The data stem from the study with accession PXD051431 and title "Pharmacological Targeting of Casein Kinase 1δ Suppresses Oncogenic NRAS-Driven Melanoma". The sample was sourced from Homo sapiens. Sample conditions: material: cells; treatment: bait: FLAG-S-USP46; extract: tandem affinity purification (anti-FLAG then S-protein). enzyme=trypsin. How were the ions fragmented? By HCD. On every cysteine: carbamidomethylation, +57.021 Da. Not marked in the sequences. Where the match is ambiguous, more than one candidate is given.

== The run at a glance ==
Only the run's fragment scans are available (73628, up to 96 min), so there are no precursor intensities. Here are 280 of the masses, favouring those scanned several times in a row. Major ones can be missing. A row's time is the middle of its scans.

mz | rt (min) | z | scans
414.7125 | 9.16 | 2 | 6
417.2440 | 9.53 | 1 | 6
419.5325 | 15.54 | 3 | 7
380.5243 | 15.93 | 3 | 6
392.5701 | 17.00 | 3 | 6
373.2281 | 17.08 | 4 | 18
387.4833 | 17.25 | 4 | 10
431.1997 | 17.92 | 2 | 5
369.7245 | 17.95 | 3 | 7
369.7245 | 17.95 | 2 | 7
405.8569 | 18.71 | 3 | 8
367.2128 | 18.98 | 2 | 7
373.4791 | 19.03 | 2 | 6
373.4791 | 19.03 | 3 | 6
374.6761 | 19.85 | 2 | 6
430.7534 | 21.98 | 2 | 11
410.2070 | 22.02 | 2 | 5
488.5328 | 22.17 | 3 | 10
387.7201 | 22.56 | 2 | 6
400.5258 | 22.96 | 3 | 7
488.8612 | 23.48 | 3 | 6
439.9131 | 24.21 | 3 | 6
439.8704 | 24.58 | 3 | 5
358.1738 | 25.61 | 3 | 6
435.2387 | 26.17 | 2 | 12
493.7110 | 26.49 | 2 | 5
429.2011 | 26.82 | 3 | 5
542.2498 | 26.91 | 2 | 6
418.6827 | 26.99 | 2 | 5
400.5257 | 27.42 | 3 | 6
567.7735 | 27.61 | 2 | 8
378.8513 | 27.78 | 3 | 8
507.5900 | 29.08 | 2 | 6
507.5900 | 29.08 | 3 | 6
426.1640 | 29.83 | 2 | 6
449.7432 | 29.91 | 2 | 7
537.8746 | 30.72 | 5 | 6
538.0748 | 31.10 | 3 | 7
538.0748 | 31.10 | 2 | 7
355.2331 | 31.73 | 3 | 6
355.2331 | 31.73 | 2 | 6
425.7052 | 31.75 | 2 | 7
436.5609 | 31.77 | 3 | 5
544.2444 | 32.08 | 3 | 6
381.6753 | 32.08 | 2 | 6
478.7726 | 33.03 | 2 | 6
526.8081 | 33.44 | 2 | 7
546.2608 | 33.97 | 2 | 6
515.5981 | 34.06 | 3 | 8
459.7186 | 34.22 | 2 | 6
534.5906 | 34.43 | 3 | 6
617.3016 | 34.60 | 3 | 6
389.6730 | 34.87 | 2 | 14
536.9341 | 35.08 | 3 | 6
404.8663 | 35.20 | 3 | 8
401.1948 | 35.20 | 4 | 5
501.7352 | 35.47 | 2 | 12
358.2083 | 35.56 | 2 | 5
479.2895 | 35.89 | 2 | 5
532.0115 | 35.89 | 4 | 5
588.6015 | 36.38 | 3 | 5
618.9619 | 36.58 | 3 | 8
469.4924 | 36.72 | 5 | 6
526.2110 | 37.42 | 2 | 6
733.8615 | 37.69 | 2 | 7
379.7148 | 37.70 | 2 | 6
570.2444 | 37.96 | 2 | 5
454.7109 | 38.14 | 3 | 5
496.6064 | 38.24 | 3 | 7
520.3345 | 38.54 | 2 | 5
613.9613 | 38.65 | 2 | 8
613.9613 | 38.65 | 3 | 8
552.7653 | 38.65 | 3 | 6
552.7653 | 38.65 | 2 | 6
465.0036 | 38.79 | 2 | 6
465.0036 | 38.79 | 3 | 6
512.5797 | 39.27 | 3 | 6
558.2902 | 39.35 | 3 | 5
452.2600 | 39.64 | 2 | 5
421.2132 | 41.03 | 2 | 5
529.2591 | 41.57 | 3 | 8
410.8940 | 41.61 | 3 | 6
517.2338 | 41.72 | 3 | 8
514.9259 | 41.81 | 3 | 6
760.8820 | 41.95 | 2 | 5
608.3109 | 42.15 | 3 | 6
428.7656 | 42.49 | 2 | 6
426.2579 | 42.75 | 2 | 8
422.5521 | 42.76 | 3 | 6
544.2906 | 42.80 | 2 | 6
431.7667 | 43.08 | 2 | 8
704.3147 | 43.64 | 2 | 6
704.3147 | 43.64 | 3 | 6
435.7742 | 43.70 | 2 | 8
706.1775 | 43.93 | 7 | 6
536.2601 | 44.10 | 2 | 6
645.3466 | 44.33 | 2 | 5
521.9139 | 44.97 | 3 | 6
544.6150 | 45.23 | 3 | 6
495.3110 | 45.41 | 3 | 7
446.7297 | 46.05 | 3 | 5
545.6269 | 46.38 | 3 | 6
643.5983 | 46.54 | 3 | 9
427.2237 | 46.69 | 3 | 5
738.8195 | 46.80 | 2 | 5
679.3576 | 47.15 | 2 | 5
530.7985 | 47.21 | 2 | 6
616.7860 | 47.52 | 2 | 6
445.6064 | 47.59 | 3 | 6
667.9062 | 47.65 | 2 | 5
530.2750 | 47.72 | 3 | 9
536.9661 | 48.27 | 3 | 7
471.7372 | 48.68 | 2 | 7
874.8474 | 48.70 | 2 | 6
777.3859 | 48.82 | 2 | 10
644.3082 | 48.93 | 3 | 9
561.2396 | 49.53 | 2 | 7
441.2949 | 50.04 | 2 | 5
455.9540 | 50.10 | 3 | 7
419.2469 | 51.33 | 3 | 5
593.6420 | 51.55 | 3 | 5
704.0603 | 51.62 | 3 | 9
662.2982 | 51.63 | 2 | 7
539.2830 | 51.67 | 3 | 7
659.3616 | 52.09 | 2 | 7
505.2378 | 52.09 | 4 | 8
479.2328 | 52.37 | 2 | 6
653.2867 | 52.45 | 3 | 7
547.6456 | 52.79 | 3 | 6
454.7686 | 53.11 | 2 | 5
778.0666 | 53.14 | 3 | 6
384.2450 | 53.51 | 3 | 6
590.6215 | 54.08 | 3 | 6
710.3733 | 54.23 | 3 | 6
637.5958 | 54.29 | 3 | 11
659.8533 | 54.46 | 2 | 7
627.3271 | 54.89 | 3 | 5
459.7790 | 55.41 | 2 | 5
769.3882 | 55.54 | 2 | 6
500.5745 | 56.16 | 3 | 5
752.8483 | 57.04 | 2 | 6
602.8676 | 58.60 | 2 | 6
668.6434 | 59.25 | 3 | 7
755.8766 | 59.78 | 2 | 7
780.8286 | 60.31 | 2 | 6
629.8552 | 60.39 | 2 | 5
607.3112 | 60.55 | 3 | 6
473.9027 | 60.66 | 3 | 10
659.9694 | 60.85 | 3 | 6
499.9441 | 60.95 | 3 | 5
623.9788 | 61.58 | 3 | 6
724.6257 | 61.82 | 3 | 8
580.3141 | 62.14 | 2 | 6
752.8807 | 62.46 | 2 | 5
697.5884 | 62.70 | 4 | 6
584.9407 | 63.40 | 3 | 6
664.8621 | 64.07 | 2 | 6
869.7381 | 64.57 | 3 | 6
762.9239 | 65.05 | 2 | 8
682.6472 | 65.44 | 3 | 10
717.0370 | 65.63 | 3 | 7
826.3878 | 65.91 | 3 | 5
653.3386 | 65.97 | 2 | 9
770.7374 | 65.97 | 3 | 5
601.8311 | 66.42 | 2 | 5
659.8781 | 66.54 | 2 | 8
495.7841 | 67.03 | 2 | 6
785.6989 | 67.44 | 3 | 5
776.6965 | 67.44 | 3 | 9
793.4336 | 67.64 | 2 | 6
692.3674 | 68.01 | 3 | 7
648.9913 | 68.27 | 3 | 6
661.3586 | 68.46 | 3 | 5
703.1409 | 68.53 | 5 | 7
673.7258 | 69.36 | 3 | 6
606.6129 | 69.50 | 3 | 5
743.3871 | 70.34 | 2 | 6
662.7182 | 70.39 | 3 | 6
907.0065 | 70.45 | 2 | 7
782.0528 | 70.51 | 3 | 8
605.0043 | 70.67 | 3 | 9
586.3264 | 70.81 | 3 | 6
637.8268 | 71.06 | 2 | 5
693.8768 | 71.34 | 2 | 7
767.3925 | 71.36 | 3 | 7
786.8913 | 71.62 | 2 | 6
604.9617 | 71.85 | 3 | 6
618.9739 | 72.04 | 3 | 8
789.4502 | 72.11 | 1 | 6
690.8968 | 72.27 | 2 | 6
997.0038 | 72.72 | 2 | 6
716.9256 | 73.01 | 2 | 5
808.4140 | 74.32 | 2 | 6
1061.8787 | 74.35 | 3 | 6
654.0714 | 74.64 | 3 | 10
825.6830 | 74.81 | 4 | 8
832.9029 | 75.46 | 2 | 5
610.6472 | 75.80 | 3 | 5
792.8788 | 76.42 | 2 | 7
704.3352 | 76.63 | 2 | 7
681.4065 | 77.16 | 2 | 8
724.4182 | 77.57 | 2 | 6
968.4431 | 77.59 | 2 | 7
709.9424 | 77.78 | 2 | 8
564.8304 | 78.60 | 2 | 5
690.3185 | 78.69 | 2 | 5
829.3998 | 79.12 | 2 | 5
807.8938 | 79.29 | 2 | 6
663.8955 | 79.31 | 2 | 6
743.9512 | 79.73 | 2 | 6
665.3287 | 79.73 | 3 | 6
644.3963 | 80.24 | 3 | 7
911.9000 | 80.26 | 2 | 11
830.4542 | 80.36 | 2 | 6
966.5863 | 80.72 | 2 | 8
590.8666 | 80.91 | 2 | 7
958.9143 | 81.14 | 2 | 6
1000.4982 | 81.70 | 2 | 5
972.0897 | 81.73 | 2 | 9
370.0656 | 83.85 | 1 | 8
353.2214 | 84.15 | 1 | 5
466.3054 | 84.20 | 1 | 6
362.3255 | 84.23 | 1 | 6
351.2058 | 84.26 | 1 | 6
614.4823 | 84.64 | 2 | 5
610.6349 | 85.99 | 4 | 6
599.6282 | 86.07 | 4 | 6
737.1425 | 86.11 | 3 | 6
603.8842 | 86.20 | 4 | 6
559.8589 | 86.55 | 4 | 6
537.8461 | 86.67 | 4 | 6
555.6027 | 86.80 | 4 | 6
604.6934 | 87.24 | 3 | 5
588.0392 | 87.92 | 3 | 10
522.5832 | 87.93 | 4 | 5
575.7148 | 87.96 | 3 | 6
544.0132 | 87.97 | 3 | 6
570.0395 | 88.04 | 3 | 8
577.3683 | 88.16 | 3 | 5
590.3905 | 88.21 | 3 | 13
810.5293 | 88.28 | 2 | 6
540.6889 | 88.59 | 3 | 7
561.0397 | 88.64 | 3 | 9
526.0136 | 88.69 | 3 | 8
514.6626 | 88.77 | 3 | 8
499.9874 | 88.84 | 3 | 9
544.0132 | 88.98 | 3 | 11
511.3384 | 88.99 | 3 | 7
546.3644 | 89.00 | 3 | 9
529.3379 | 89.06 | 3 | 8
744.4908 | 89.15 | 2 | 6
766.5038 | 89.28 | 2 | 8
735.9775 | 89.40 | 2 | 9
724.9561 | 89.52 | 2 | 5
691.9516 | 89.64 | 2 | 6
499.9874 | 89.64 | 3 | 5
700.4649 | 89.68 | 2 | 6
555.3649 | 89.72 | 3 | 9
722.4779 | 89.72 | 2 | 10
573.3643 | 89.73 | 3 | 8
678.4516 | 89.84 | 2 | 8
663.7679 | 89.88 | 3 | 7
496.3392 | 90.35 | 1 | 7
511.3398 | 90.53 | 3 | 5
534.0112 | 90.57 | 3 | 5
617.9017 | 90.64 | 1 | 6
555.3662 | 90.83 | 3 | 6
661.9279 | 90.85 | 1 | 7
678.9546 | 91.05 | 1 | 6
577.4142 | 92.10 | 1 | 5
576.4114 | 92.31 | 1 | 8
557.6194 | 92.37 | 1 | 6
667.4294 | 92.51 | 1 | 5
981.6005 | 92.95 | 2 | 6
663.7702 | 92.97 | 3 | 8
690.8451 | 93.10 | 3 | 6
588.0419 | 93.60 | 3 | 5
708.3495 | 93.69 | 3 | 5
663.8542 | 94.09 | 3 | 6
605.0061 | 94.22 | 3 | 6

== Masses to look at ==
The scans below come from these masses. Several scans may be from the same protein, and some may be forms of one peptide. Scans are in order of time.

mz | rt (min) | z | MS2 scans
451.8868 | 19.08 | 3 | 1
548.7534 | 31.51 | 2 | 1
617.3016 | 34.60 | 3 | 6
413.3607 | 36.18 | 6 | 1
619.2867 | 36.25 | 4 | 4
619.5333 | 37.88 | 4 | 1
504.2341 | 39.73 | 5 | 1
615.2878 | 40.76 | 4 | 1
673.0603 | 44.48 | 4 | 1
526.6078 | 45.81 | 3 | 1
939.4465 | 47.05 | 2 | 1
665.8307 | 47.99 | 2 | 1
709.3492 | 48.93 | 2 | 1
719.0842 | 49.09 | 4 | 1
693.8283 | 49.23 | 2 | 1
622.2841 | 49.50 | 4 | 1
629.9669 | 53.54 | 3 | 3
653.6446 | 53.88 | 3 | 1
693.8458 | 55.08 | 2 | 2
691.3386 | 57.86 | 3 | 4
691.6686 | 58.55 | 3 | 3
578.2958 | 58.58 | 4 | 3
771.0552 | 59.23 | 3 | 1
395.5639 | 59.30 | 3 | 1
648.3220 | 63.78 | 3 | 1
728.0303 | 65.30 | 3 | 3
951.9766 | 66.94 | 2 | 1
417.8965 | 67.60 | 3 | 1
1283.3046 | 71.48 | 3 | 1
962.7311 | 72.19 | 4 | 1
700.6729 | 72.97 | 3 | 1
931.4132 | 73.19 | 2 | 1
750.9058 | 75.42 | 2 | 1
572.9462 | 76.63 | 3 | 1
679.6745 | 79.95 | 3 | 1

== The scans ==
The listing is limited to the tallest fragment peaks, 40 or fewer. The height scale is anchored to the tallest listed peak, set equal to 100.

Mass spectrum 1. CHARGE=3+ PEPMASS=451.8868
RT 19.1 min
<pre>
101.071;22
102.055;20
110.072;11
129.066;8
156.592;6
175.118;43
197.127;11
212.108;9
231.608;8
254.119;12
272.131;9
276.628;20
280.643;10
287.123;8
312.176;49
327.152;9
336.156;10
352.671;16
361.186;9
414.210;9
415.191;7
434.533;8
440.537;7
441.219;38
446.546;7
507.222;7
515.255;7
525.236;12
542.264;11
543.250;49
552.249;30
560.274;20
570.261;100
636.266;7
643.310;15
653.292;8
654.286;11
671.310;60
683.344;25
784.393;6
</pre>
Ion assignments:
- y_1, 175.118
- y_2, 312.176
- y_2++, 156.592
- y_3, 441.219
- y_4, 570.261
- y_5, 683.344
- b_3, 415.191
- b_4, 543.250
- b_4++, 272.131
- b_5, 671.310
- b_5++, 336.156
- b_6, 784.393
- y_3-H2O++, 212.108
- y_4-H2O, 552.249
- y_4-H2O++, 276.628
- b_4-H2O, 525.236
- b_5-H2O, 653.292
- b_5-NH3, 654.286
- b_5-H2O++, 327.152
- a_1, 102.055
- a_4, 515.255
- a_5, 643.310
- REQ internal, 414.210
- REQQ internal, 542.264
- imm Q, 101.071
- imm H, 110.072
Interpretation: EREQQIEEHR
Match confidence: 99%

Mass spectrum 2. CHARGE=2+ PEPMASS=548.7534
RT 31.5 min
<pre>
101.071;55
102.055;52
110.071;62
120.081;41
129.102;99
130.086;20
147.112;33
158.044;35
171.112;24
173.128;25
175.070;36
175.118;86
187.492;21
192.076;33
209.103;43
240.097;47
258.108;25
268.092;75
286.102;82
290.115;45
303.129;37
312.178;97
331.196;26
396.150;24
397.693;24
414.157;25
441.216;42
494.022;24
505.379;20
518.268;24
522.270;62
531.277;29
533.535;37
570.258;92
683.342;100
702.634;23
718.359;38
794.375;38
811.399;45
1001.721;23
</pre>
Against scan 1, this peptide measures about 257.15 Da lighter. Recurring here: scan 1's y_1, y_2, y_3, y_4 and y_5. Moved by the same mass: that scan's b_3 to 158.044 (b_1 here), b_4 to 286.102 (b_2 here), b_5 to 414.157 (b_3 here).
Ion assignments:
- y_1, 175.118
- y_2, 312.178
- y_3, 441.216
- y_4, 570.258
- y_5, 683.342
- y_6, 811.399
- b_1, 158.044
- b_2, 286.102
- b_3, 414.157
- y_6-NH3, 794.375
- y_6-NH3++, 397.693
- b_2-H2O, 268.092
- b_3-H2O, 396.150
- a_2, 258.108
- imm Q, 101.071
- imm E, 102.055
- imm H, 110.071
Interpretation: (+27.99)-EQQIEEHR
Match confidence: 85%

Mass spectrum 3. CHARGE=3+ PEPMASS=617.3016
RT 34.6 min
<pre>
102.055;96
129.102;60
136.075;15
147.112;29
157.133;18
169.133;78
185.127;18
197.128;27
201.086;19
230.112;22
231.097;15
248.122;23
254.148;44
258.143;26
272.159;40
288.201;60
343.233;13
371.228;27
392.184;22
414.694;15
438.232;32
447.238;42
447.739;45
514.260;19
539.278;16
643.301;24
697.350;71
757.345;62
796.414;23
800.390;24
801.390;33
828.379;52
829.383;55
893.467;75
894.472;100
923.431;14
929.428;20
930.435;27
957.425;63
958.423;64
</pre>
Ion assignments:
- y_1, 147.112
- y_3, 438.232
- y_4, 539.278
- y_6, 697.350
- y_7, 796.414
- y_8, 893.467
- y_8++, 447.238
- b_4, 514.260
- b_5, 643.301
- b_6, 757.345
- b_7, 828.379
- b_7++, 414.694
- b_8, 957.425
- y_1-H2O, 129.102
- y_2-NH3, 258.143
- a_7, 800.390
- a_8, 929.428
- PVG internal, 254.148
- imm E, 102.055
- imm Y, 136.075
- y_8++ isotope, 447.739
- b_7 isotope, 829.383
- b_8 isotope, 958.423
Interpretation: LREDENAEPVGTTYQK
Match confidence: 99%

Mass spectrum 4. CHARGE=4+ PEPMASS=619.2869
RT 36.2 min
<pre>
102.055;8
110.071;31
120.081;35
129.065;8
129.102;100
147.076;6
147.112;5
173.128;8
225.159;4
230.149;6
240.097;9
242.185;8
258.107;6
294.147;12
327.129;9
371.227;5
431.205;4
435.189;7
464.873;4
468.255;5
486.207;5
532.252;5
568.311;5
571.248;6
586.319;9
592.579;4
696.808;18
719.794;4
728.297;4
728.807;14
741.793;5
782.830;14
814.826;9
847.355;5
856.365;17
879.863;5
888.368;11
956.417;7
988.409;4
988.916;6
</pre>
Ion assignments:
- y_1, 147.112
- y_2, 294.147
- y_3, 431.205
- y_4, 532.252
- y_11++, 728.807
- y_11+++, 486.207
- y_13++, 814.826
- y_14++, 888.368
- y_14+++, 592.579
- b_2, 242.185
- b_3, 371.227
- b_5, 586.319
- y_1-H2O, 129.102
- y_2-CH4SO, 230.149
- y_4-CH4SO, 468.255
- y_11-CH4SO++, 696.808
- y_11-H2O++, 719.794
- y_13-CH4SO++, 782.830
- y_14-CH4SO++, 856.365
- b_2-NH3, 225.159
- b_5-H2O, 568.311
- EQ-H2O internal, 240.097
- EQ internal, 258.107
- imm E, 102.055
- imm H, 110.071
- imm F, 120.081
Interpretation: LKEQSIFGDHRDEEEETHM(+15.99)K
Match confidence: 99%

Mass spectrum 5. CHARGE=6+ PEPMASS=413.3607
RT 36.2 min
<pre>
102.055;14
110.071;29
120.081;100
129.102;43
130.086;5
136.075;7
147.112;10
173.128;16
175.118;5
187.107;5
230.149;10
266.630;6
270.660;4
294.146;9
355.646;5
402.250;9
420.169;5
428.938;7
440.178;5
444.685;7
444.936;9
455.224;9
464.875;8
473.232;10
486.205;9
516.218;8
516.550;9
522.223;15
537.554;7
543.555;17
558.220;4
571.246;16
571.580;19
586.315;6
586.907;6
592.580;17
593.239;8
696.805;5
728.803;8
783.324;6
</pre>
Ion assignments:
- y_1, 147.112
- y_2, 294.146
- y_4++, 266.630
- y_11++, 728.803
- y_11+++, 486.205
- y_13+++, 543.555
- y_14+++, 592.580
- b_5, 586.315
- y_1-H2O, 129.102
- y_1-NH3, 130.086
- y_2-CH4SO, 230.149
- y_11-CH4SO++, 696.805
- KEQS internal, 473.232
- imm E, 102.055
- imm H, 110.071
- imm F, 120.081
Interpretation: LKEQSIFGDHRDEEEETHM(+15.99)K via the M+1 peak
Match confidence: 85%

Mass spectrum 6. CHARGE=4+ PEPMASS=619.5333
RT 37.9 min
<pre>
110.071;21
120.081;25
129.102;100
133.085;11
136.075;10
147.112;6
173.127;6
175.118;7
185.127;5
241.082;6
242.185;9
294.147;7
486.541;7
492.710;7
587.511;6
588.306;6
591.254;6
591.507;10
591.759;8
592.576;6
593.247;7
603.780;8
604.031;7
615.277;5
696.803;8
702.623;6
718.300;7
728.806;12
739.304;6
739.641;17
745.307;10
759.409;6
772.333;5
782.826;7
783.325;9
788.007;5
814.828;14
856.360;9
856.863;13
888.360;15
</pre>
Ion assignments:
- y_1, 147.112
- y_2, 294.147
- y_11++, 728.806
- y_13++, 814.828
- y_14++, 888.360
- y_14+++, 592.576
- y_18+++, 745.307
- y_19+++, 788.007
- y_19++++, 591.254
- b_2, 242.185
- y_1-H2O, 129.102
- y_6-H2O, 772.333
- y_11-CH4SO++, 696.803
- y_13-CH4SO++, 782.826
- y_14-CH4SO++, 856.360
- precursor-NH3++++, 615.277
- imm H, 110.071
- imm F, 120.081
- y_19++++ isotope, 591.507
- y_19++++ 2nd isotope, 591.759
- y_13-CH4SO++ isotope, 783.325
- y_14-CH4SO++ isotope, 856.863
Interpretation: LKEQ(+0.98)SIFGDHRDEEEETHM(+15.99)K
Match confidence: 45%
Runners-up: LKEQSIFGDHRDEEEETHM(+15.99)K via the M+1 peak - 40%
The 1 Da shift has two readings: isotope or deamidation.

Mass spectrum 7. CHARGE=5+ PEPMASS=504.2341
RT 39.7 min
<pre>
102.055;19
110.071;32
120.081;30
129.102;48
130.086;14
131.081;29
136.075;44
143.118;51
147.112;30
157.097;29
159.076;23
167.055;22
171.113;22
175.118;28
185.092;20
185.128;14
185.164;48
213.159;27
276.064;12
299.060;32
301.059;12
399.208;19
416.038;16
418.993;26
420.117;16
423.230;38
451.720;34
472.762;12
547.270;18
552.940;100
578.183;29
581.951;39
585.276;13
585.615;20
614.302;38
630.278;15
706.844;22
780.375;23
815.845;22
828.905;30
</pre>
Ion assignments:
- y_1, 175.118
- y_3, 399.208
- y_12++, 706.844
- y_13++, 780.375
- y_14++, 828.905
- y_14+++, 552.940
- y_15+++, 581.951
- y_16+++, 614.302
- b_2, 159.076
- b_6, 578.183
- a_2, 131.081
- GSCD internal, 420.117
- imm H, 110.071
- imm F, 120.081
Interpretation: SAGSCDVPSPFNHRPGSHLDSHR
Match confidence: 90%

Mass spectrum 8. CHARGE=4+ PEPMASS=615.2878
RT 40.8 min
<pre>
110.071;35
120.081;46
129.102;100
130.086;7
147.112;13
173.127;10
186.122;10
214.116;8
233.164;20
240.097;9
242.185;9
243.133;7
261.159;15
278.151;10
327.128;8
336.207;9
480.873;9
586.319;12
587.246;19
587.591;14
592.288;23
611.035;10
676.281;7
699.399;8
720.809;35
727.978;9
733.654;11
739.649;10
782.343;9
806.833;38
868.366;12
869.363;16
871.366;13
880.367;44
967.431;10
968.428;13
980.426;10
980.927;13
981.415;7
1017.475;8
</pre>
Compared with scan 4, this peptide measures about 16.00 Da lighter. Shared peaks include scan 4's b_2, b_5 and y_1. Moved by the same mass, divided by the ion's charge: scan 4's y_2 to 278.151, y_11++ to 720.809, y_11+++ to 480.873, y_13++ to 806.833, y_14++ to 880.367.
Ion assignments:
- y_1, 147.112
- y_2, 278.151
- y_11++, 720.809
- y_11+++, 480.873
- y_13++, 806.833
- y_14++, 880.367
- y_14+++, 587.246
- y_16++, 980.426
- y_18+++, 739.649
- y_19+++, 782.343
- b_2, 242.185
- b_5, 586.319
- b_6, 699.399
- y_1-H2O, 129.102
- y_1-NH3, 130.086
- y_14-H2O++, 871.366
- precursor-NH3++++, 611.035
- IF-CO internal, 233.164
- IF internal, 261.159
- imm H, 110.071
- imm F, 120.081
- y_16++ isotope, 980.927
Interpretation: LKEQSIFGDHRDEEEETHMK
Match confidence: 90%

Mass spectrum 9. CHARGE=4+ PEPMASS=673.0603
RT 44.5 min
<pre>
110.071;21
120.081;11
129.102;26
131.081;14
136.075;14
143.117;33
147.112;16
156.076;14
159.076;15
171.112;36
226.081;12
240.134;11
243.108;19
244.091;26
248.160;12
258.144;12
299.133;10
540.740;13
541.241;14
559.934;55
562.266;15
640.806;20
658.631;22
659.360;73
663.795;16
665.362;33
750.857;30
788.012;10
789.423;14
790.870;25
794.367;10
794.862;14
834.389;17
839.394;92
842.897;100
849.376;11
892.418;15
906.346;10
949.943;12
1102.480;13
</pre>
Ion assignments:
- y_1, 156.076
- y_2, 243.108
- y_8, 849.376
- y_13++, 750.857
- y_14++, 794.367
- y_15++, 842.897
- y_15+++, 562.266
- y_16++, 892.418
- y_17++, 949.943
- b_2, 171.112
- b_3, 258.144
- b_10, 906.346
- b_12, 1102.480
- y_15-NH3++, 834.389
- b_3-H2O, 240.134
- a_2, 143.117
- AS-CO internal, 131.081
- AS internal, 159.076
- imm H, 110.071
- imm F, 120.081
- y_14++ isotope, 794.862
Interpretation: VASASAGSCDVPSPFNHRPGSHLDSH
Match confidence: 90%

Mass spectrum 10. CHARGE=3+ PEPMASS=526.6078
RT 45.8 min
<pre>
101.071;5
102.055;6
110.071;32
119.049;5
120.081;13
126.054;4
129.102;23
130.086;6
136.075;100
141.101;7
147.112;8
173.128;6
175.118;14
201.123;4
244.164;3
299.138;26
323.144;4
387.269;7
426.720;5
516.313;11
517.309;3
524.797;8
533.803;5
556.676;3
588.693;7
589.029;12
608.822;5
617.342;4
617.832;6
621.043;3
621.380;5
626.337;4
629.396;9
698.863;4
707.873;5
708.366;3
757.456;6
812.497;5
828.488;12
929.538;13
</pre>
Ion assignments:
- y_1, 175.118
- y_3, 387.269
- y_4, 516.313
- y_5, 629.396
- y_6, 757.456
- y_7, 828.488
- y_8, 929.538
- y_9++, 533.803
- y_11++, 626.337
- y_12++, 707.873
- y_9-H2O++, 524.797
- y_11-H2O++, 617.342
- y_11-NH3++, 617.832
- y_12-H2O++, 698.863
- a_2, 299.138
- ANH internal, 323.144
- imm Q, 101.071
- imm E, 102.055
- imm H, 110.071
- imm Y, 136.075
Interpretation: YYANHTAQIEIVR
Match confidence: 99%

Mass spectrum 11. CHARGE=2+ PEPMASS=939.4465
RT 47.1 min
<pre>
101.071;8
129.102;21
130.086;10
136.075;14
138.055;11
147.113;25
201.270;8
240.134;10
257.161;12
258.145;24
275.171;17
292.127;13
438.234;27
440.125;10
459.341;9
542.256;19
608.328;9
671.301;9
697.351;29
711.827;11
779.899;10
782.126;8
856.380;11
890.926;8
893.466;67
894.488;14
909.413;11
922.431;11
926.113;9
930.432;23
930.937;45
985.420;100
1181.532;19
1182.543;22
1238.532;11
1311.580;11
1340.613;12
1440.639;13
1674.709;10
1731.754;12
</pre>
Against scan 3, this peptide measures about 28.00 Da heavier. Shared peaks include that scan's y_1, y_3, y_6 and y_8. Shifted by that mass: scan 3's b_4 to 542.256, b_5 to 671.301, b_7 to 856.380, b_8 to 985.420.
Ion assignments:
- y_1, 147.113
- y_2, 275.171
- y_3, 438.234
- y_6, 697.351
- y_8, 893.466
- b_4, 542.256
- b_5, 671.301
- b_7, 856.380
- b_8, 985.420
- b_10, 1181.532
- b_13, 1440.639
- b_15, 1731.754
- y_1-H2O, 129.102
- y_1-NH3, 130.086
- y_2-H2O, 257.161
- y_2-NH3, 258.145
- b_13-H2O++, 711.827
- precursor-H2O++, 930.432
- precursor-NH3++, 930.937
- YQ internal, 292.127
- imm Q, 101.071
- imm Y, 136.075
- b_10 isotope, 1182.543
Interpretation: (+27.99)-LREDENAEPVGTTYQK
Match confidence: 75%

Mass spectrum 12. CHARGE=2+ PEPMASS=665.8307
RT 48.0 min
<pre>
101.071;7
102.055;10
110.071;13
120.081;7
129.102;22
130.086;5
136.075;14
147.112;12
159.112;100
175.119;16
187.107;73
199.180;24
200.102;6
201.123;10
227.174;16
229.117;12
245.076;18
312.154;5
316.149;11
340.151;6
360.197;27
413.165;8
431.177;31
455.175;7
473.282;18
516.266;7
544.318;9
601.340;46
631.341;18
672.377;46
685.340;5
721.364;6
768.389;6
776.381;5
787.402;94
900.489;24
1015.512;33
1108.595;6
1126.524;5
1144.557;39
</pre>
Ion assignments:
- y_1, 175.119
- y_3, 360.197
- y_4, 473.282
- y_5, 544.318
- y_6, 601.340
- y_7, 672.377
- y_8, 787.402
- y_9, 900.489
- y_10, 1015.512
- y_11, 1144.557
- b_2, 187.107
- b_3, 316.149
- b_4, 431.177
- b_4-H2O, 413.165
- a_2, 159.112
- AGA internal, 200.102
- VE-CO internal, 201.123
- VE internal, 229.117
- ED internal, 245.076
- imm Q, 101.071
- imm E, 102.055
Interpretation: SVEDIDAGAIGQR
Match confidence: 99%

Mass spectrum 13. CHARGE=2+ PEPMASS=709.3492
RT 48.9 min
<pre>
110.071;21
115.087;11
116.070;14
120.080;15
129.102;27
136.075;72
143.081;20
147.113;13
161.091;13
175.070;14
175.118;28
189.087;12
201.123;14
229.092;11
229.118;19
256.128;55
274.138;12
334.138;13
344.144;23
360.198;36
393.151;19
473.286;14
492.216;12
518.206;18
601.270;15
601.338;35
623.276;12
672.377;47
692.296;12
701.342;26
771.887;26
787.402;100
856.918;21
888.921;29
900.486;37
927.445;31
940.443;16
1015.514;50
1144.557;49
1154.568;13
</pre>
Against scan 12, this peptide measures about 87.04 Da heavier. Shared peaks include scan 12's y_3, y_4, y_6, y_7, y_8, y_9, y_10 and y_11. Moved by the same mass: scan 12's b_2 to 274.138 (b_3 here), b_4 to 518.206 (b_5 here).
Ion assignments:
- y_1, 175.118
- y_3, 360.198
- y_4, 473.286
- y_6, 601.338
- y_7, 672.377
- y_8, 787.402
- y_9, 900.486
- y_10, 1015.514
- y_11, 1144.557
- b_2, 175.070
- b_3, 274.138
- b_5, 518.206
- b_3-H2O, 256.128
- VE-CO internal, 201.123
- VE internal, 229.118
- VED internal, 344.144
Interpretation: SSVEDIDAGAIGQR
Match confidence: 99%

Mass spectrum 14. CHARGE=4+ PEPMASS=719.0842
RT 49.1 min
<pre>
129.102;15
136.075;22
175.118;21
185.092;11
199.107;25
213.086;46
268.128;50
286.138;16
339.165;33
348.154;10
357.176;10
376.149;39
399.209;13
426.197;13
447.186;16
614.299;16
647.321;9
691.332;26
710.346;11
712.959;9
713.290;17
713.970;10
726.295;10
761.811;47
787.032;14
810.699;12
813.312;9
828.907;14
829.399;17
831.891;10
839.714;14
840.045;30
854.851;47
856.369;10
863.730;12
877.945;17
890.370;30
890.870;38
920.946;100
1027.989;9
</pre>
Ion assignments:
- y_1, 175.118
- y_3, 399.209
- y_14++, 828.907
- y_16++, 920.946
- y_16+++, 614.299
- y_17+++, 647.321
- y_18++, 1027.989
- y_21+++, 787.032
- y_22+++, 810.699
- y_23+++, 839.714
- b_2, 199.107
- b_3, 286.138
- b_4, 357.176
- b_3-H2O, 268.128
- b_4-H2O, 339.165
- b_5-H2O, 426.197
- PS internal, 185.092
- y_23+++ isotope, 840.045
Interpretation: (+27.99)-VASASAGSCDVPSPFNHRPGSHLDSHR
Match confidence: 40%

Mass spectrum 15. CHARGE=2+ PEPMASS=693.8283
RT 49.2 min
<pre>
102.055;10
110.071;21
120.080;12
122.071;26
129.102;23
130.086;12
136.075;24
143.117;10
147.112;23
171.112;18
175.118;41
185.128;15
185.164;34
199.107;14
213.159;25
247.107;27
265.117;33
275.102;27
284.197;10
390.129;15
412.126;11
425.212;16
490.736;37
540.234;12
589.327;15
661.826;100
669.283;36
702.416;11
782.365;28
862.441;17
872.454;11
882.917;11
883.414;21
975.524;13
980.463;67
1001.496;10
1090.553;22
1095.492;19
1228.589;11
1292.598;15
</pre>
Ion assignments:
- y_1, 175.118
- y_5, 589.327
- y_6, 702.416
- y_7, 862.441
- y_8, 975.524
- y_9, 1090.553
- b_3, 412.126
- imm H, 110.071
Interpretation: (+27.99)-HMDLCLTVVDR
Match confidence: 85%

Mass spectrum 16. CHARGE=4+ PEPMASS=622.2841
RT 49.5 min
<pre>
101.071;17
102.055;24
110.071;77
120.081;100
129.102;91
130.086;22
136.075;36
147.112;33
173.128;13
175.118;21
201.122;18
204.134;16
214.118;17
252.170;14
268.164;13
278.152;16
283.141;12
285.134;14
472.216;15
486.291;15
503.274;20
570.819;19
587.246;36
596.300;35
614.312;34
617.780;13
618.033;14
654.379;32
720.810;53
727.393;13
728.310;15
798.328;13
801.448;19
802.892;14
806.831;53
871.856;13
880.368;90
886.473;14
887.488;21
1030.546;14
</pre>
Ion assignments:
- y_1, 147.112
- y_2, 278.152
- y_11++, 720.810
- y_13++, 806.831
- y_14++, 880.368
- y_14+++, 587.246
- b_5, 614.312
- b_6, 727.393
- y_1-H2O, 129.102
- y_1-NH3, 130.086
- y_13-NH3++, 798.328
- y_14-NH3++, 871.856
- b_2-H2O, 252.170
- b_5-H2O, 596.300
- precursor-H2O++++, 617.780
- precursor-NH3++++, 618.033
- SI-CO internal, 173.128
- SI internal, 201.122
- imm Q, 101.071
- imm E, 102.055
- imm H, 110.071
- imm F, 120.081
Interpretation: (+27.99)-LKEQSIFGDHRDEEEETHMK
Match confidence: 30%

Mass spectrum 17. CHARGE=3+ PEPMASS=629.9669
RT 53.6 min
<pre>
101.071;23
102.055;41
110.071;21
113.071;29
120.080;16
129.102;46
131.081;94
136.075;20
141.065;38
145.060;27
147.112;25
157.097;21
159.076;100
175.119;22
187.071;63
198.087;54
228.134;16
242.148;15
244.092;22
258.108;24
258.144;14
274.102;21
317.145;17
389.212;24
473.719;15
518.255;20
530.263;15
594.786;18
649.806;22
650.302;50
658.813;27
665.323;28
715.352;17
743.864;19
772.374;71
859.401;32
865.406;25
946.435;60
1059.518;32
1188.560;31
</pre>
Ion assignments:
- y_1, 147.112
- y_3, 389.212
- y_4, 518.255
- y_5, 665.323
- y_7, 859.401
- y_8, 946.435
- y_8++, 473.719
- y_9, 1059.518
- y_9++, 530.263
- y_10, 1188.560
- y_10++, 594.786
- y_11++, 658.813
- y_12++, 715.352
- y_13++, 743.864
- y_14++, 772.374
- y_16++, 865.406
- b_2, 159.076
- y_1-H2O, 129.102
- y_2-NH3, 258.144
- y_11-H2O++, 649.806
- y_11-NH3++, 650.302
- b_2-H2O, 141.065
- b_3-H2O, 198.087
- a_2, 131.081
- SG internal, 145.060
- GE internal, 187.071
- GGL internal, 228.134
- LQ internal, 242.148
- EN internal, 244.092
- QE internal, 258.108
- SGE internal, 274.102
- imm Q, 101.071
- imm E, 102.055
- imm H, 110.071
- imm F, 120.080
Interpretation: ASGEGGLQELSGHFENQK
Match confidence: 99%

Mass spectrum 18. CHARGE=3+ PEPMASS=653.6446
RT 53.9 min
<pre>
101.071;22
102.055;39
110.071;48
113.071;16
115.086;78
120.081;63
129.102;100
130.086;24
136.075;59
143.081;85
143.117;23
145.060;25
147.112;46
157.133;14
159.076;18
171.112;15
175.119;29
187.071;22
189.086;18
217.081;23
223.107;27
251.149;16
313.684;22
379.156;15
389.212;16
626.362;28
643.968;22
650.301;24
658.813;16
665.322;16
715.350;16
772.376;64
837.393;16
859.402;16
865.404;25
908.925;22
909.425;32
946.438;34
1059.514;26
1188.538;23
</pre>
Against scan 17, the neutral mass is about 71.03 Da heavier. Recurring here: scan 17's y_5, y_7, y_8, y_9, y_11++, y_12++, y_14++ and y_16++.
Ion assignments:
- y_1, 147.112
- y_3, 389.212
- y_5, 665.322
- y_7, 859.402
- y_8, 946.438
- y_9, 1059.514
- y_11++, 658.813
- y_12++, 715.350
- y_14++, 772.376
- y_16++, 865.404
- y_17++, 908.925
- b_2, 143.081
- y_1-H2O, 129.102
- y_1-NH3, 130.086
- y_11-NH3++, 650.301
- a_2, 115.086
- GL-CO internal, 143.117
- SG internal, 145.060
- AS internal, 159.076
- GL internal, 171.112
- GE internal, 187.071
- imm Q, 101.071
- imm E, 102.055
- imm H, 110.071
- imm F, 120.081
- y_17++ isotope, 909.425
Interpretation: AASGEGGLQELSGHFENQK
Match confidence: 99%

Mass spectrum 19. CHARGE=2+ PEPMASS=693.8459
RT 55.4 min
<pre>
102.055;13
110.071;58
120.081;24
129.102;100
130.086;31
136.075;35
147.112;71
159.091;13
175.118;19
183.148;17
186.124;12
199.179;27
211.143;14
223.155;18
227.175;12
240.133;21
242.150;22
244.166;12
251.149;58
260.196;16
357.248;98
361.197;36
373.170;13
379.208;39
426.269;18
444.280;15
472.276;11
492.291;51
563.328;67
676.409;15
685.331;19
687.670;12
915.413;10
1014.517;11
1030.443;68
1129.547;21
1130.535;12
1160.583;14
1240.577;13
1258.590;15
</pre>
Ion assignments:
- y_1, 147.112
- y_2, 260.196
- y_3, 357.248
- y_4, 472.276
- y_8, 1014.517
- y_9, 1129.547
- y_10, 1258.590
- b_3, 373.170
- b_7, 915.413
- b_8, 1030.443
- b_10, 1240.577
- y_1-H2O, 129.102
- y_1-NH3, 130.086
- b_2-H2O, 240.133
- precursor-NH3++, 685.331
- imm E, 102.055
- imm W, 159.091
Interpretation: KEDWNEIDPIK
Match confidence: 99%

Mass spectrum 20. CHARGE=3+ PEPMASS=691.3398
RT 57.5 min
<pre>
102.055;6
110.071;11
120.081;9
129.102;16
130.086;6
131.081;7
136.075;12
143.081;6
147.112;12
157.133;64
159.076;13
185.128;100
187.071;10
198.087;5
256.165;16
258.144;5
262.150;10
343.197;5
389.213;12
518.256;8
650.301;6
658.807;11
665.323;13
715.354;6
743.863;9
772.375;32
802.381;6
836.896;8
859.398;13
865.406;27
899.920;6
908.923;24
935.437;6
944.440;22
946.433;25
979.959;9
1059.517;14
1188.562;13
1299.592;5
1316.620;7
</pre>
Against scan 18, the neutral mass is about 113.09 Da heavier. The peaks in common include that scan's y_7, y_8, y_9, y_11++, y_12++, y_14++, y_16++ and y_17++. Shifted by that mass: scan 18's b_2 to 256.165 (b_3 here).
Ion assignments:
- y_1, 147.112
- y_3, 389.213
- y_4, 518.256
- y_5, 665.323
- y_6, 802.381
- y_7, 859.398
- y_8, 946.433
- y_9, 1059.517
- y_10, 1188.562
- y_11, 1316.620
- y_11++, 658.807
- y_12++, 715.354
- y_13++, 743.863
- y_14++, 772.375
- y_15++, 836.896
- y_16++, 865.406
- y_17++, 908.923
- y_18++, 944.440
- y_19++, 979.959
- b_2, 185.128
- b_3, 256.165
- b_4, 343.197
- y_1-H2O, 129.102
- y_1-NH3, 130.086
- y_2-NH3, 258.144
- y_11-NH3, 1299.592
- y_11-NH3++, 650.301
- y_17-H2O++, 899.920
- y_18-H2O++, 935.437
- a_2, 157.133
- AS-CO internal, 131.081
- AA internal, 143.081
- AS internal, 159.076
- GE internal, 187.071
- imm E, 102.055
- imm H, 110.071
- imm F, 120.081
Interpretation: LAASGEGGLQELSGHFENQK
Match confidence: 99%

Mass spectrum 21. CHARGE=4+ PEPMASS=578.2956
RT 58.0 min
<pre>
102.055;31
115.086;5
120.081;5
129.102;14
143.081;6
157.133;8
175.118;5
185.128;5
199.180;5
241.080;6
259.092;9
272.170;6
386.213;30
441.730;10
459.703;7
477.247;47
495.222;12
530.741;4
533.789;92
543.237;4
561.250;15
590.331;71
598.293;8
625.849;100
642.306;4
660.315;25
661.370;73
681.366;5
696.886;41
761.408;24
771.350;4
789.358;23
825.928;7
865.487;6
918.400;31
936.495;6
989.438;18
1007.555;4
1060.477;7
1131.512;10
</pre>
Ion assignments:
- y_1, 175.118
- y_2, 272.170
- y_3, 386.213
- y_5, 598.293
- y_7++, 441.730
- y_8++, 477.247
- y_9++, 533.789
- y_10++, 590.331
- y_11++, 625.849
- y_12++, 661.370
- y_13++, 696.886
- y_14++, 761.408
- y_15++, 825.928
- b_5, 561.250
- b_6, 660.315
- b_7, 789.358
- b_8, 918.400
- b_8++, 459.703
- b_9, 989.438
- b_9++, 495.222
- b_10, 1060.477
- b_10++, 530.741
- b_11, 1131.512
- b_5-H2O, 543.237
- b_6-H2O, 642.306
- b_7-H2O, 771.350
- AA-CO internal, 115.086
- AA internal, 143.081
- AI-CO internal, 157.133
- AI internal, 185.128
- EE-H2O internal, 241.080
- EE internal, 259.092
- imm E, 102.055
Interpretation: KSESEVEEAAAIIAQRPDNPR
Match confidence: 99%

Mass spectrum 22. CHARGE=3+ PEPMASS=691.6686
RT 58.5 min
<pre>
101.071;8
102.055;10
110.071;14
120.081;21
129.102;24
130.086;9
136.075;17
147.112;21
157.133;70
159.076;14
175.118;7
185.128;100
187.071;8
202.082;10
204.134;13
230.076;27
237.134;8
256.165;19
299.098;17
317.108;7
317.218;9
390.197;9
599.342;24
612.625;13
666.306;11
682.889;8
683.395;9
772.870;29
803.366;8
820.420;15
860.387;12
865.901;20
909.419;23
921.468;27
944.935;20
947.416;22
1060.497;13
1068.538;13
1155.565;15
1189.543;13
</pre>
Relative to scan 20, the neutral mass is about 0.99 Da heavier. The peaks in common include that scan's b_2, b_3 and y_1. Shifted by that mass: scan 20's y_3 to 390.197, y_5 to 666.306, y_6 to 803.366, y_7 to 860.387, y_8 to 947.416.
Ion assignments:
- y_1, 147.112
- y_3, 390.197
- y_5, 666.306
- y_6, 803.366
- y_7, 860.387
- y_8, 947.416
- y_9, 1060.497
- y_10, 1189.543
- y_14++, 772.870
- y_16++, 865.901
- y_17++, 909.419
- y_18++, 944.935
- b_2, 185.128
- b_3, 256.165
- y_1-H2O, 129.102
- y_1-NH3, 130.086
- a_2, 157.133
- AS internal, 159.076
- GE internal, 187.071
- imm Q, 101.071
- imm E, 102.055
- imm H, 110.071
- imm F, 120.081
Interpretation: LAASGEGGLQELSGHFENQ(+0.98)K
Match confidence: 80%
Runners-up: LAASGEGGLQELSGHFEN(+0.98)QK - 20%
The site of the modification is ambiguous.

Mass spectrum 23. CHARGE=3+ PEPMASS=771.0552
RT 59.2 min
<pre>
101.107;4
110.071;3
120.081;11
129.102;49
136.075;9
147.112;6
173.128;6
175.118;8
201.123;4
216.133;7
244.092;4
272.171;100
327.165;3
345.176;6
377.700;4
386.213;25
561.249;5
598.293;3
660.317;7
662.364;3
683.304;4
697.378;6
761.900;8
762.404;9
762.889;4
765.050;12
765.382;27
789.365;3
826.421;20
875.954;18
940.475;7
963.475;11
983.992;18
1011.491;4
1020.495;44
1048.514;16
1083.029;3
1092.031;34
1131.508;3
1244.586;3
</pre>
Against scan 21, this peptide measures about 0.99 Da heavier. Shared peaks include scan 21's b_5, b_6, b_7, b_11, y_1, y_2, y_3 and y_5. Shifted by that mass, divided by the ion's charge: that scan's y_13++ to 697.378, y_14++ to 761.900, y_15++ to 826.421.
Ion assignments:
- y_1, 175.118
- y_2, 272.171
- y_3, 386.213
- y_5, 598.293
- y_6++, 377.700
- y_13++, 697.378
- y_14++, 761.900
- y_15++, 826.421
- y_16++, 875.954
- y_17++, 940.475
- y_18++, 983.992
- y_19++, 1048.514
- y_20++, 1092.031
- b_2, 216.133
- b_3, 345.176
- b_5, 561.249
- b_6, 660.317
- b_7, 789.365
- b_11, 1131.508
- b_12, 1244.586
- b_18++, 963.475
- b_19++, 1020.495
- y_20-H2O++, 1083.029
- b_3-H2O, 327.165
- b_19-H2O++, 1011.491
- a_1, 101.107
- precursor-H2O+++, 765.050
- precursor-NH3+++, 765.382
- y_14++ isotope, 762.404
Interpretation: KSESEVEEAAAIIAQ(+0.98)RPDNPR
Match confidence: 95%

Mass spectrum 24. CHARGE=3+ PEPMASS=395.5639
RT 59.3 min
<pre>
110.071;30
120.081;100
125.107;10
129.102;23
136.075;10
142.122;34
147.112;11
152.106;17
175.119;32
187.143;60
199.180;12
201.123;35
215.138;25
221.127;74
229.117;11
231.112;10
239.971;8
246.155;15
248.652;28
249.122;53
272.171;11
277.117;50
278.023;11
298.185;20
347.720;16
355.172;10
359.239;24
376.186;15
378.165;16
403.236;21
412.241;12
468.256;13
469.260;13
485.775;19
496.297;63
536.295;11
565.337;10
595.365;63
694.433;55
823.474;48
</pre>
Ion assignments:
- y_1, 175.119
- y_2, 246.155
- y_3, 359.239
- y_4, 496.297
- y_4++, 248.652
- y_5, 595.365
- y_5++, 298.185
- y_6, 694.433
- y_6++, 347.720
- y_7, 823.474
- y_7++, 412.241
- y_8++, 485.775
- y_9++, 536.295
- b_2, 215.138
- y_7-H2O++, 403.236
- a_2, 187.143
- EV-CO internal, 201.123
- TF-CO internal, 221.127
- EV internal, 229.117
- TF-H2O internal, 231.112
- TF internal, 249.122
- FE internal, 277.117
- FEV internal, 376.186
- TFE internal, 378.165
- imm H, 110.071
- imm F, 120.081
Interpretation: LTFEVVHLAR
Match confidence: 99%

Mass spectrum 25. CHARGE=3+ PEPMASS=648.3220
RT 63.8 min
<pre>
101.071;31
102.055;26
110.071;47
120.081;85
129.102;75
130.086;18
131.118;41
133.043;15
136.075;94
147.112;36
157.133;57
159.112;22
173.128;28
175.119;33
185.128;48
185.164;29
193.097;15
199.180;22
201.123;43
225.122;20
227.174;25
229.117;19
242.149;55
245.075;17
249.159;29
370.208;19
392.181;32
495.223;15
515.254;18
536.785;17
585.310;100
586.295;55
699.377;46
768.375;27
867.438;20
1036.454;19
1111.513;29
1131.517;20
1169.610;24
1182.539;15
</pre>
Ion assignments:
- y_4, 515.254
- y_5, 586.295
- y_6, 699.377
- b_9++, 495.223
- b_11, 1131.517
- imm Q, 101.071
- imm E, 102.055
Interpretation: KSESEVEEAAAIIAQRPD
Match confidence: 90%

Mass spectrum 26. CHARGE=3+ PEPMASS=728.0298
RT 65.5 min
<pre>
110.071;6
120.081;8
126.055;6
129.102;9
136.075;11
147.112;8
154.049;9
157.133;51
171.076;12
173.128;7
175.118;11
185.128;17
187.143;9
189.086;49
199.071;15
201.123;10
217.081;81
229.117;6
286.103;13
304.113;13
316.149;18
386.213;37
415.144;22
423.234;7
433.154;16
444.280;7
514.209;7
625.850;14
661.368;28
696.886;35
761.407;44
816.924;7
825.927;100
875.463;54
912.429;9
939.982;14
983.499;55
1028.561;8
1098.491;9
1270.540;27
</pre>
Compared with scan 21, the neutral mass is about 128.09 Da lighter. Recurring here: that scan's y_1, y_3, y_11++, y_12++, y_13++, y_14++ and y_15++. Moved by the same mass: that scan's b_5 to 433.154 (b_4 here).
Ion assignments:
- y_1, 175.118
- y_3, 386.213
- y_11++, 625.850
- y_12++, 661.368
- y_13++, 696.886
- y_14++, 761.407
- y_15++, 825.927
- y_16++, 875.463
- y_17++, 939.982
- y_18++, 983.499
- b_2, 217.081
- b_3, 304.113
- b_4, 433.154
- y_15-H2O++, 816.924
- b_2-H2O, 199.071
- b_3-H2O, 286.103
- b_4-H2O, 415.144
- b_5-H2O, 514.209
- b_11-H2O, 1098.491
- a_2, 189.086
- AI-CO internal, 157.133
- AI internal, 185.128
- EV-CO internal, 201.123
- EV internal, 229.117
- SEV internal, 316.149
Interpretation: SESEVEEAAAIIAQRPDNPR
Match confidence: 99%

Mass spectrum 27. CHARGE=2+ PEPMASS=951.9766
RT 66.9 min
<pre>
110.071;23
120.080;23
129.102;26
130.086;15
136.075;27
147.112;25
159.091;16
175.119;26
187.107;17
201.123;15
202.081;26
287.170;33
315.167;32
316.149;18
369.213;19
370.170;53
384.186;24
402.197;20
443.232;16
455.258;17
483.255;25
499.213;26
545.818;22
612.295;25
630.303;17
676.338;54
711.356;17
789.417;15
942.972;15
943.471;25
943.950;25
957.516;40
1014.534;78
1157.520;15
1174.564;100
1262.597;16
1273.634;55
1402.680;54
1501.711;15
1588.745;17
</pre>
Ion assignments:
- y_1, 147.112
- y_5, 676.338
- y_6, 789.417
- y_8, 957.516
- y_9, 1014.534
- y_10, 1174.564
- y_11, 1273.634
- y_12, 1402.680
- b_3, 202.081
- b_4, 315.167
- b_5, 402.197
- b_7, 630.303
- y_1-H2O, 129.102
- y_1-NH3, 130.086
- b_5-H2O, 384.186
- b_6-H2O, 483.255
- b_7-H2O, 612.295
- b_8-H2O, 711.356
- a_4, 287.170
- precursor-H2O++, 942.972
- SV internal, 187.107
- LS internal, 201.123
- SVE internal, 316.149
- PALS internal, 369.213
- imm W, 159.091
- precursor-H2O++ isotope, 943.471
Interpretation: SGGLSVEVCGPALSQQWK
Match confidence: 99%

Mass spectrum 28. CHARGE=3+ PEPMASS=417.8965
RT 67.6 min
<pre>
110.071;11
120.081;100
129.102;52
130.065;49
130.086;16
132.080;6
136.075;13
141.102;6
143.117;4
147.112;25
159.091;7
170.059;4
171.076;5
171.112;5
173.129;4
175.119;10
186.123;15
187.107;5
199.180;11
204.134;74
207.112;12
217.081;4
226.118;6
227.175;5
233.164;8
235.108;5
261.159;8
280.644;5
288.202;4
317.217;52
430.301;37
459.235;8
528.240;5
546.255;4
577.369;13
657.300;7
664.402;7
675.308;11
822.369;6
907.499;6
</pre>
Ion assignments:
- y_1, 147.112
- y_2, 204.134
- y_3, 317.217
- y_4, 430.301
- y_5, 577.369
- y_6, 664.402
- y_8, 907.499
- b_2, 217.081
- b_6, 675.308
- b_7, 822.369
- y_1-H2O, 129.102
- y_1-NH3, 130.086
- y_2-H2O, 186.123
- y_2-NH3, 187.107
- b_6-H2O, 657.300
- LG-CO internal, 143.117
- LG internal, 171.112
- LL-CO internal, 199.180
- SF-CO internal, 207.112
- LL internal, 227.175
- FL-CO internal, 233.164
- SF internal, 235.108
- FL internal, 261.159
- KGWS internal, 459.235
- imm F, 120.081
- imm W, 159.091
Interpretation: TDKGWSFLLGK
Match confidence: 99%

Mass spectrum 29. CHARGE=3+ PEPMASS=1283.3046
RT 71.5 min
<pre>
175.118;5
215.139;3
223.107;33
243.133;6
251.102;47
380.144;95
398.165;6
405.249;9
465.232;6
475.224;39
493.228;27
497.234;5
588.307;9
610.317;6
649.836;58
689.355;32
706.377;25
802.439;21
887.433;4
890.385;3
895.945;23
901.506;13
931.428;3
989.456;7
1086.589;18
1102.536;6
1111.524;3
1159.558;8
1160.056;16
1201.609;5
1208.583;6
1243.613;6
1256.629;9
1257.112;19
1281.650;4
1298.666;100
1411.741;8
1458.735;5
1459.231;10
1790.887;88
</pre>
Ion assignments:
- y_1, 175.118
- y_11, 1243.613
- y_20++, 1111.524
- y_21++, 1160.056
- y_22++, 1208.583
- y_23++, 1257.112
- y_27++, 1459.231
- b_9, 931.428
- y_20-H2O++, 1102.536
Interpretation: ALDEVTSSQPPPLPPPPPPAQETQ(+0.98)EPSPILDSEETR
Match confidence: 25%
Runners-up: ALDEVTSSQPPPLPPPPPPAQ(+0.98)ETQEPSPILDSEETR - 25%; ALDEVTSSQPPPLPPPPPPAQETQEPSPILDSEETR via the M+1 peak - 10%

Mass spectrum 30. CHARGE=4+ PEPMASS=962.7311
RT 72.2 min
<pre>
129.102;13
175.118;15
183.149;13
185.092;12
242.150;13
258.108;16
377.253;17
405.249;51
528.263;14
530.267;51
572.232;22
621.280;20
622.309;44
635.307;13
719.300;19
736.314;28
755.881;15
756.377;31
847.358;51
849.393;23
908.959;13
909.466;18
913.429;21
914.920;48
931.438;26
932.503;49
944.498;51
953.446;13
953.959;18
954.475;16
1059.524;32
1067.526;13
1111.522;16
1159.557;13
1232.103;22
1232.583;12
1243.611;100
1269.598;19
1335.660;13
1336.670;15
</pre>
Ion assignments:
- y_1, 175.118
- y_5, 621.280
- y_6, 736.314
- y_7, 849.393
- y_9, 1059.524
- y_9++, 530.267
- y_11, 1243.611
- y_11++, 622.309
- y_21++, 1159.557
- b_5, 528.263
- b_9, 931.438
- b_13, 1335.660
- b_9-H2O, 913.429
- PPPL internal, 405.249
- b_13 isotope, 1336.670
Interpretation: ALDEVTSSQPPPLPPPPPPAQETQEPSPILDSEETR via the M+1 peak
Match confidence: 85%

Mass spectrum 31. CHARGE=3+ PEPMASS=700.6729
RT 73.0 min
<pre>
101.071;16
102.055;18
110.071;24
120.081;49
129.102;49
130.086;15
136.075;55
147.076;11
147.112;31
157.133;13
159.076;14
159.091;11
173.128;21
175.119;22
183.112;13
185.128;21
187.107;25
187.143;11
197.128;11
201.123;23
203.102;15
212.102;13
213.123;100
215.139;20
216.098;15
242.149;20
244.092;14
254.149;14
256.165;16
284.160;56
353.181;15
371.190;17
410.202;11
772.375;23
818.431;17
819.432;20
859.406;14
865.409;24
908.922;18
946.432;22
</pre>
Ion assignments:
- y_1, 147.112
- y_7, 859.406
- y_8, 946.432
- y_14++, 772.375
- y_16++, 865.409
- y_17++, 908.922
- b_2, 213.123
- b_3, 284.160
- b_4, 371.190
- y_1-H2O, 129.102
- y_1-NH3, 130.086
- b_4-H2O, 353.181
- b_5-H2O, 410.202
- a_2, 185.128
- a_3, 256.165
- AS internal, 159.076
- LS-CO internal, 173.128
- LS-H2O internal, 183.112
- LS internal, 201.123
- ASG internal, 216.098
- LQ internal, 242.149
- EN internal, 244.092
- imm Q, 101.071
- imm E, 102.055
- imm H, 110.071
- imm F, 120.081
Interpretation: (+27.99)-LAASGEGGLQELSGHFENQK
Match confidence: 40%

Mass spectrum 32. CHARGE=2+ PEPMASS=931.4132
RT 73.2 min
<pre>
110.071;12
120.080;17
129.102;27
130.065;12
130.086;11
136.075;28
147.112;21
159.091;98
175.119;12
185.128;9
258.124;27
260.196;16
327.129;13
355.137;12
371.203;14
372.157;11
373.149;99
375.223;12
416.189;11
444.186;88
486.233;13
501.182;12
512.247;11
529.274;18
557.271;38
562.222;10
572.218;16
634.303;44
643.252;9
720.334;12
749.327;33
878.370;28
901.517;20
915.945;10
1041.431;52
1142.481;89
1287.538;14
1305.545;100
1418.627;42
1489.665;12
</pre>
Ion assignments:
- y_1, 147.112
- y_2, 260.196
- y_3, 375.223
- y_6, 634.303
- y_7, 749.327
- y_8, 878.370
- y_9, 1041.431
- y_10, 1142.481
- y_11, 1305.545
- y_12, 1418.627
- y_13, 1489.665
- b_3, 373.149
- b_4, 444.186
- b_5, 557.271
- b_6, 720.334
- y_1-H2O, 129.102
- y_1-NH3, 130.086
- y_11-H2O, 1287.538
- b_3-H2O, 355.137
- a_4, 416.189
- a_5, 529.274
- AL internal, 185.128
- WA internal, 258.124
- DWAL internal, 486.233
- imm Y, 136.075
- imm W, 159.091
Interpretation: ADWALYTYEDGSDDLK
Match confidence: 99%

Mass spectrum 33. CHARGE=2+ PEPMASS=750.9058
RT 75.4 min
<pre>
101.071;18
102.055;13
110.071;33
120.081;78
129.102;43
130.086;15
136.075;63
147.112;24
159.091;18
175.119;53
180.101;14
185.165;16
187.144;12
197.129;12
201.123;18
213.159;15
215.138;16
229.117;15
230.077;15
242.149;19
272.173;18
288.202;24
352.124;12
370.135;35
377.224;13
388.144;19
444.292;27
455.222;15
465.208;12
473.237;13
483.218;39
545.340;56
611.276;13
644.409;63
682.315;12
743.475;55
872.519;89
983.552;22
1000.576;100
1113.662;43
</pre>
Ion assignments:
- y_1, 175.119
- y_2, 288.202
- y_4, 444.292
- y_5, 545.340
- y_6, 644.409
- y_7, 743.475
- y_8, 872.519
- y_9, 1000.576
- y_10, 1113.662
- b_3, 230.077
- b_5, 388.144
- y_9-NH3, 983.552
- b_5-H2O, 370.135
- b_6-H2O, 483.218
- b_7-H2O, 611.276
- VL-CO internal, 185.165
- TL-CO internal, 187.144
- TL-H2O internal, 197.129
- VT internal, 201.123
- VL internal, 213.159
- TL internal, 215.138
- EV internal, 229.117
- LQ internal, 242.149
- imm Q, 101.071
- imm E, 102.055
Interpretation: GGDGTLQEVVTGVLR
Match confidence: 99%

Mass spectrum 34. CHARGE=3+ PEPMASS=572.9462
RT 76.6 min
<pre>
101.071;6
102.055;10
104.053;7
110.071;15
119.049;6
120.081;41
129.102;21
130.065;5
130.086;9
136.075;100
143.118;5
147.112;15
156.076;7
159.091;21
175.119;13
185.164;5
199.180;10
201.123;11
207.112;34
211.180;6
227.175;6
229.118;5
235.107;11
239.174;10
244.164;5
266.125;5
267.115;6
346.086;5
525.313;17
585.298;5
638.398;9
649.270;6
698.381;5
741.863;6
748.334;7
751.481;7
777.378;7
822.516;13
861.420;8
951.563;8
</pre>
Ion assignments:
- y_1, 147.112
- y_4, 525.313
- y_5, 638.398
- y_6, 751.481
- y_7, 822.516
- y_8, 951.563
- y_12++, 741.863
- y_13++, 777.378
- b_2, 235.107
- y_1-H2O, 129.102
- y_1-NH3, 130.086
- a_2, 207.112
- LI-CO internal, 199.180
- LI internal, 227.175
- HQ internal, 266.125
- DDD internal, 346.086
- imm Q, 101.071
- imm E, 102.055
- imm H, 110.071
- imm Y, 136.075
- imm W, 159.091
Interpretation: YADDDWEALIHQLK
Match confidence: 99%

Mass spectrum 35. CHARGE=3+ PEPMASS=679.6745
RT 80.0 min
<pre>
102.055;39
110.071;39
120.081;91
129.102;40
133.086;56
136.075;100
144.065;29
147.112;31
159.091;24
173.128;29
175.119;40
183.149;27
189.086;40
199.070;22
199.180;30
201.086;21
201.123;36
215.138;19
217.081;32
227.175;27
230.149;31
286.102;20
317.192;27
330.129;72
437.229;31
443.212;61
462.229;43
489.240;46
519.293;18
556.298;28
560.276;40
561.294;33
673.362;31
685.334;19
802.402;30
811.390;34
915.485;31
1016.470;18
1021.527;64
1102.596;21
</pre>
Ion assignments:
- y_1, 175.119
- y_4, 462.229
- y_5, 561.294
- y_7, 811.390
- y_9, 1021.527
- b_2, 217.081
- b_8, 1016.470
- b_2-H2O, 199.070
- b_3-H2O, 286.102
- a_2, 189.086
- LWH internal, 437.229
- imm E, 102.055
- imm H, 110.071
- imm Y, 136.075
- imm W, 159.091
Interpretation: DTSYLWHIPLSYVTEGR
Match confidence: 90%

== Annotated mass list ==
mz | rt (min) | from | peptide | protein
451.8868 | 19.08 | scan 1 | EREQQIEEHR | DBN1
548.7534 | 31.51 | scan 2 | (+27.99)-EQQIEEHR | DBN1
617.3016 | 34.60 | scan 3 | LREDENAEPVGTTYQK | DBN1
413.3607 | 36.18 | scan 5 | LKEQSIFGDHRDEEEETHM(+15.99)K via the M+1 peak | DBN1
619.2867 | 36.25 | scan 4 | LKEQSIFGDHRDEEEETHM(+15.99)K | DBN1
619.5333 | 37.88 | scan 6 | LKEQ(+0.98)SIFGDHRDEEEETHM(+15.99)K (uncertain) | DBN1
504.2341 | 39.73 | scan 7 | SAGSCDVPSPFNHRPGSHLDSHR | DBN1
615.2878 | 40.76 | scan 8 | LKEQSIFGDHRDEEEETHMK | DBN1
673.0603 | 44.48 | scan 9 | VASASAGSCDVPSPFNHRPGSHLDSH | DBN1
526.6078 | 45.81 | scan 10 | YYANHTAQIEIVR | ITPR2
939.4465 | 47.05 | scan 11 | (+27.99)-LREDENAEPVGTTYQK (uncertain) | DBN1, if the peptide is right
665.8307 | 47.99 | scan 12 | SVEDIDAGAIGQR | DBN1
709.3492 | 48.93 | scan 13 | SSVEDIDAGAIGQR | DBN1
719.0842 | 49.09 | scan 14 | (+27.99)-VASASAGSCDVPSPFNHRPGSHLDSHR (only a guess) | DBN1, if the peptide is right
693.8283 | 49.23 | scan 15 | (+27.99)-HMDLCLTVVDR | GALNT2
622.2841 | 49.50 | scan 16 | (+27.99)-LKEQSIFGDHRDEEEETHMK (only a guess) | DBN1, if the peptide is right
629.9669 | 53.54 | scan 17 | ASGEGGLQELSGHFENQK | DBN1
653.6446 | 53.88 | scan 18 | AASGEGGLQELSGHFENQK | DBN1
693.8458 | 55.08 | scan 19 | KEDWNEIDPIK | GALNT2
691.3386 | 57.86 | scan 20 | LAASGEGGLQELSGHFENQK | DBN1
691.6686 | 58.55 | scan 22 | LAASGEGGLQELSGHFENQ(+0.98)K (site uncertain) | DBN1
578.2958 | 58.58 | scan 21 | KSESEVEEAAAIIAQRPDNPR | DBN1
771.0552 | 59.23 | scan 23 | KSESEVEEAAAIIAQ(+0.98)RPDNPR | DBN1
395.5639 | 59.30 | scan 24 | LTFEVVHLAR | ITPR2
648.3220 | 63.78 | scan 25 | KSESEVEEAAAIIAQRPD | DBN1
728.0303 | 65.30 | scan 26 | SESEVEEAAAIIAQRPDNPR | DBN1
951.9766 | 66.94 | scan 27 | SGGLSVEVCGPALSQQWK | GALNT2
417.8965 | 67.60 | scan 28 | TDKGWSFLLGK | LNPEP
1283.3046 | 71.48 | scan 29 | ALDEVTSSQPPPLPPPPPPAQETQ(+0.98)EPSPILDSEETR (only a guess) | DBN1, if the peptide is right
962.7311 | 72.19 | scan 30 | ALDEVTSSQPPPLPPPPPPAQETQEPSPILDSEETR via the M+1 peak | DBN1
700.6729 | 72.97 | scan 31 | (+27.99)-LAASGEGGLQELSGHFENQK (only a guess) | DBN1, if the peptide is right
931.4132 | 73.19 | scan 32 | ADWALYTYEDGSDDLK | DBN1
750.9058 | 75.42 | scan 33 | GGDGTLQEVVTGVLR | AGK
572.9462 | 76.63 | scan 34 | YADDDWEALIHQLK | LNPEP
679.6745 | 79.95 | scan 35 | DTSYLWHIPLSYVTEGR | LNPEP

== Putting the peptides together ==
- Scans 1, 2, 3, 4, 5, 6, 7, 8, 9, 12, 13, 17, 18, 20, 21, 22, 23, 25, 26, 30 and 32: 16 peptides of Drebrin (DBN1, Q16643). These scans cover residues 27-62, 119-132, 150-165, 227-236, 251-291, 300-326 and 355-390 of its 649 residues. Scans 11, 14, 16, 29 and 31 may belong here too.
- Scans 10 and 24: 2 peptides of Inositol 1,4,5-trisphosphate-gated calcium channel ITPR2 (ITPR2, Q14571). These scans cover residues 860-869 and 2141-2153 of its 2701 residues.
- Scans 15, 19 and 27: 3 peptides of Polypeptide N-acetylgalactosaminyltransferase 2 (GALNT2, Q10471). These scans cover residues 42-52, 492-502 and 547-564 of its 571 residues.
- Scans 28, 34 and 35: 3 peptides of Leucyl-cystinyl aminopeptidase (LNPEP, Q9UIQ6). These scans cover residues 647-663, 704-717 and 870-880 of its 1025 residues.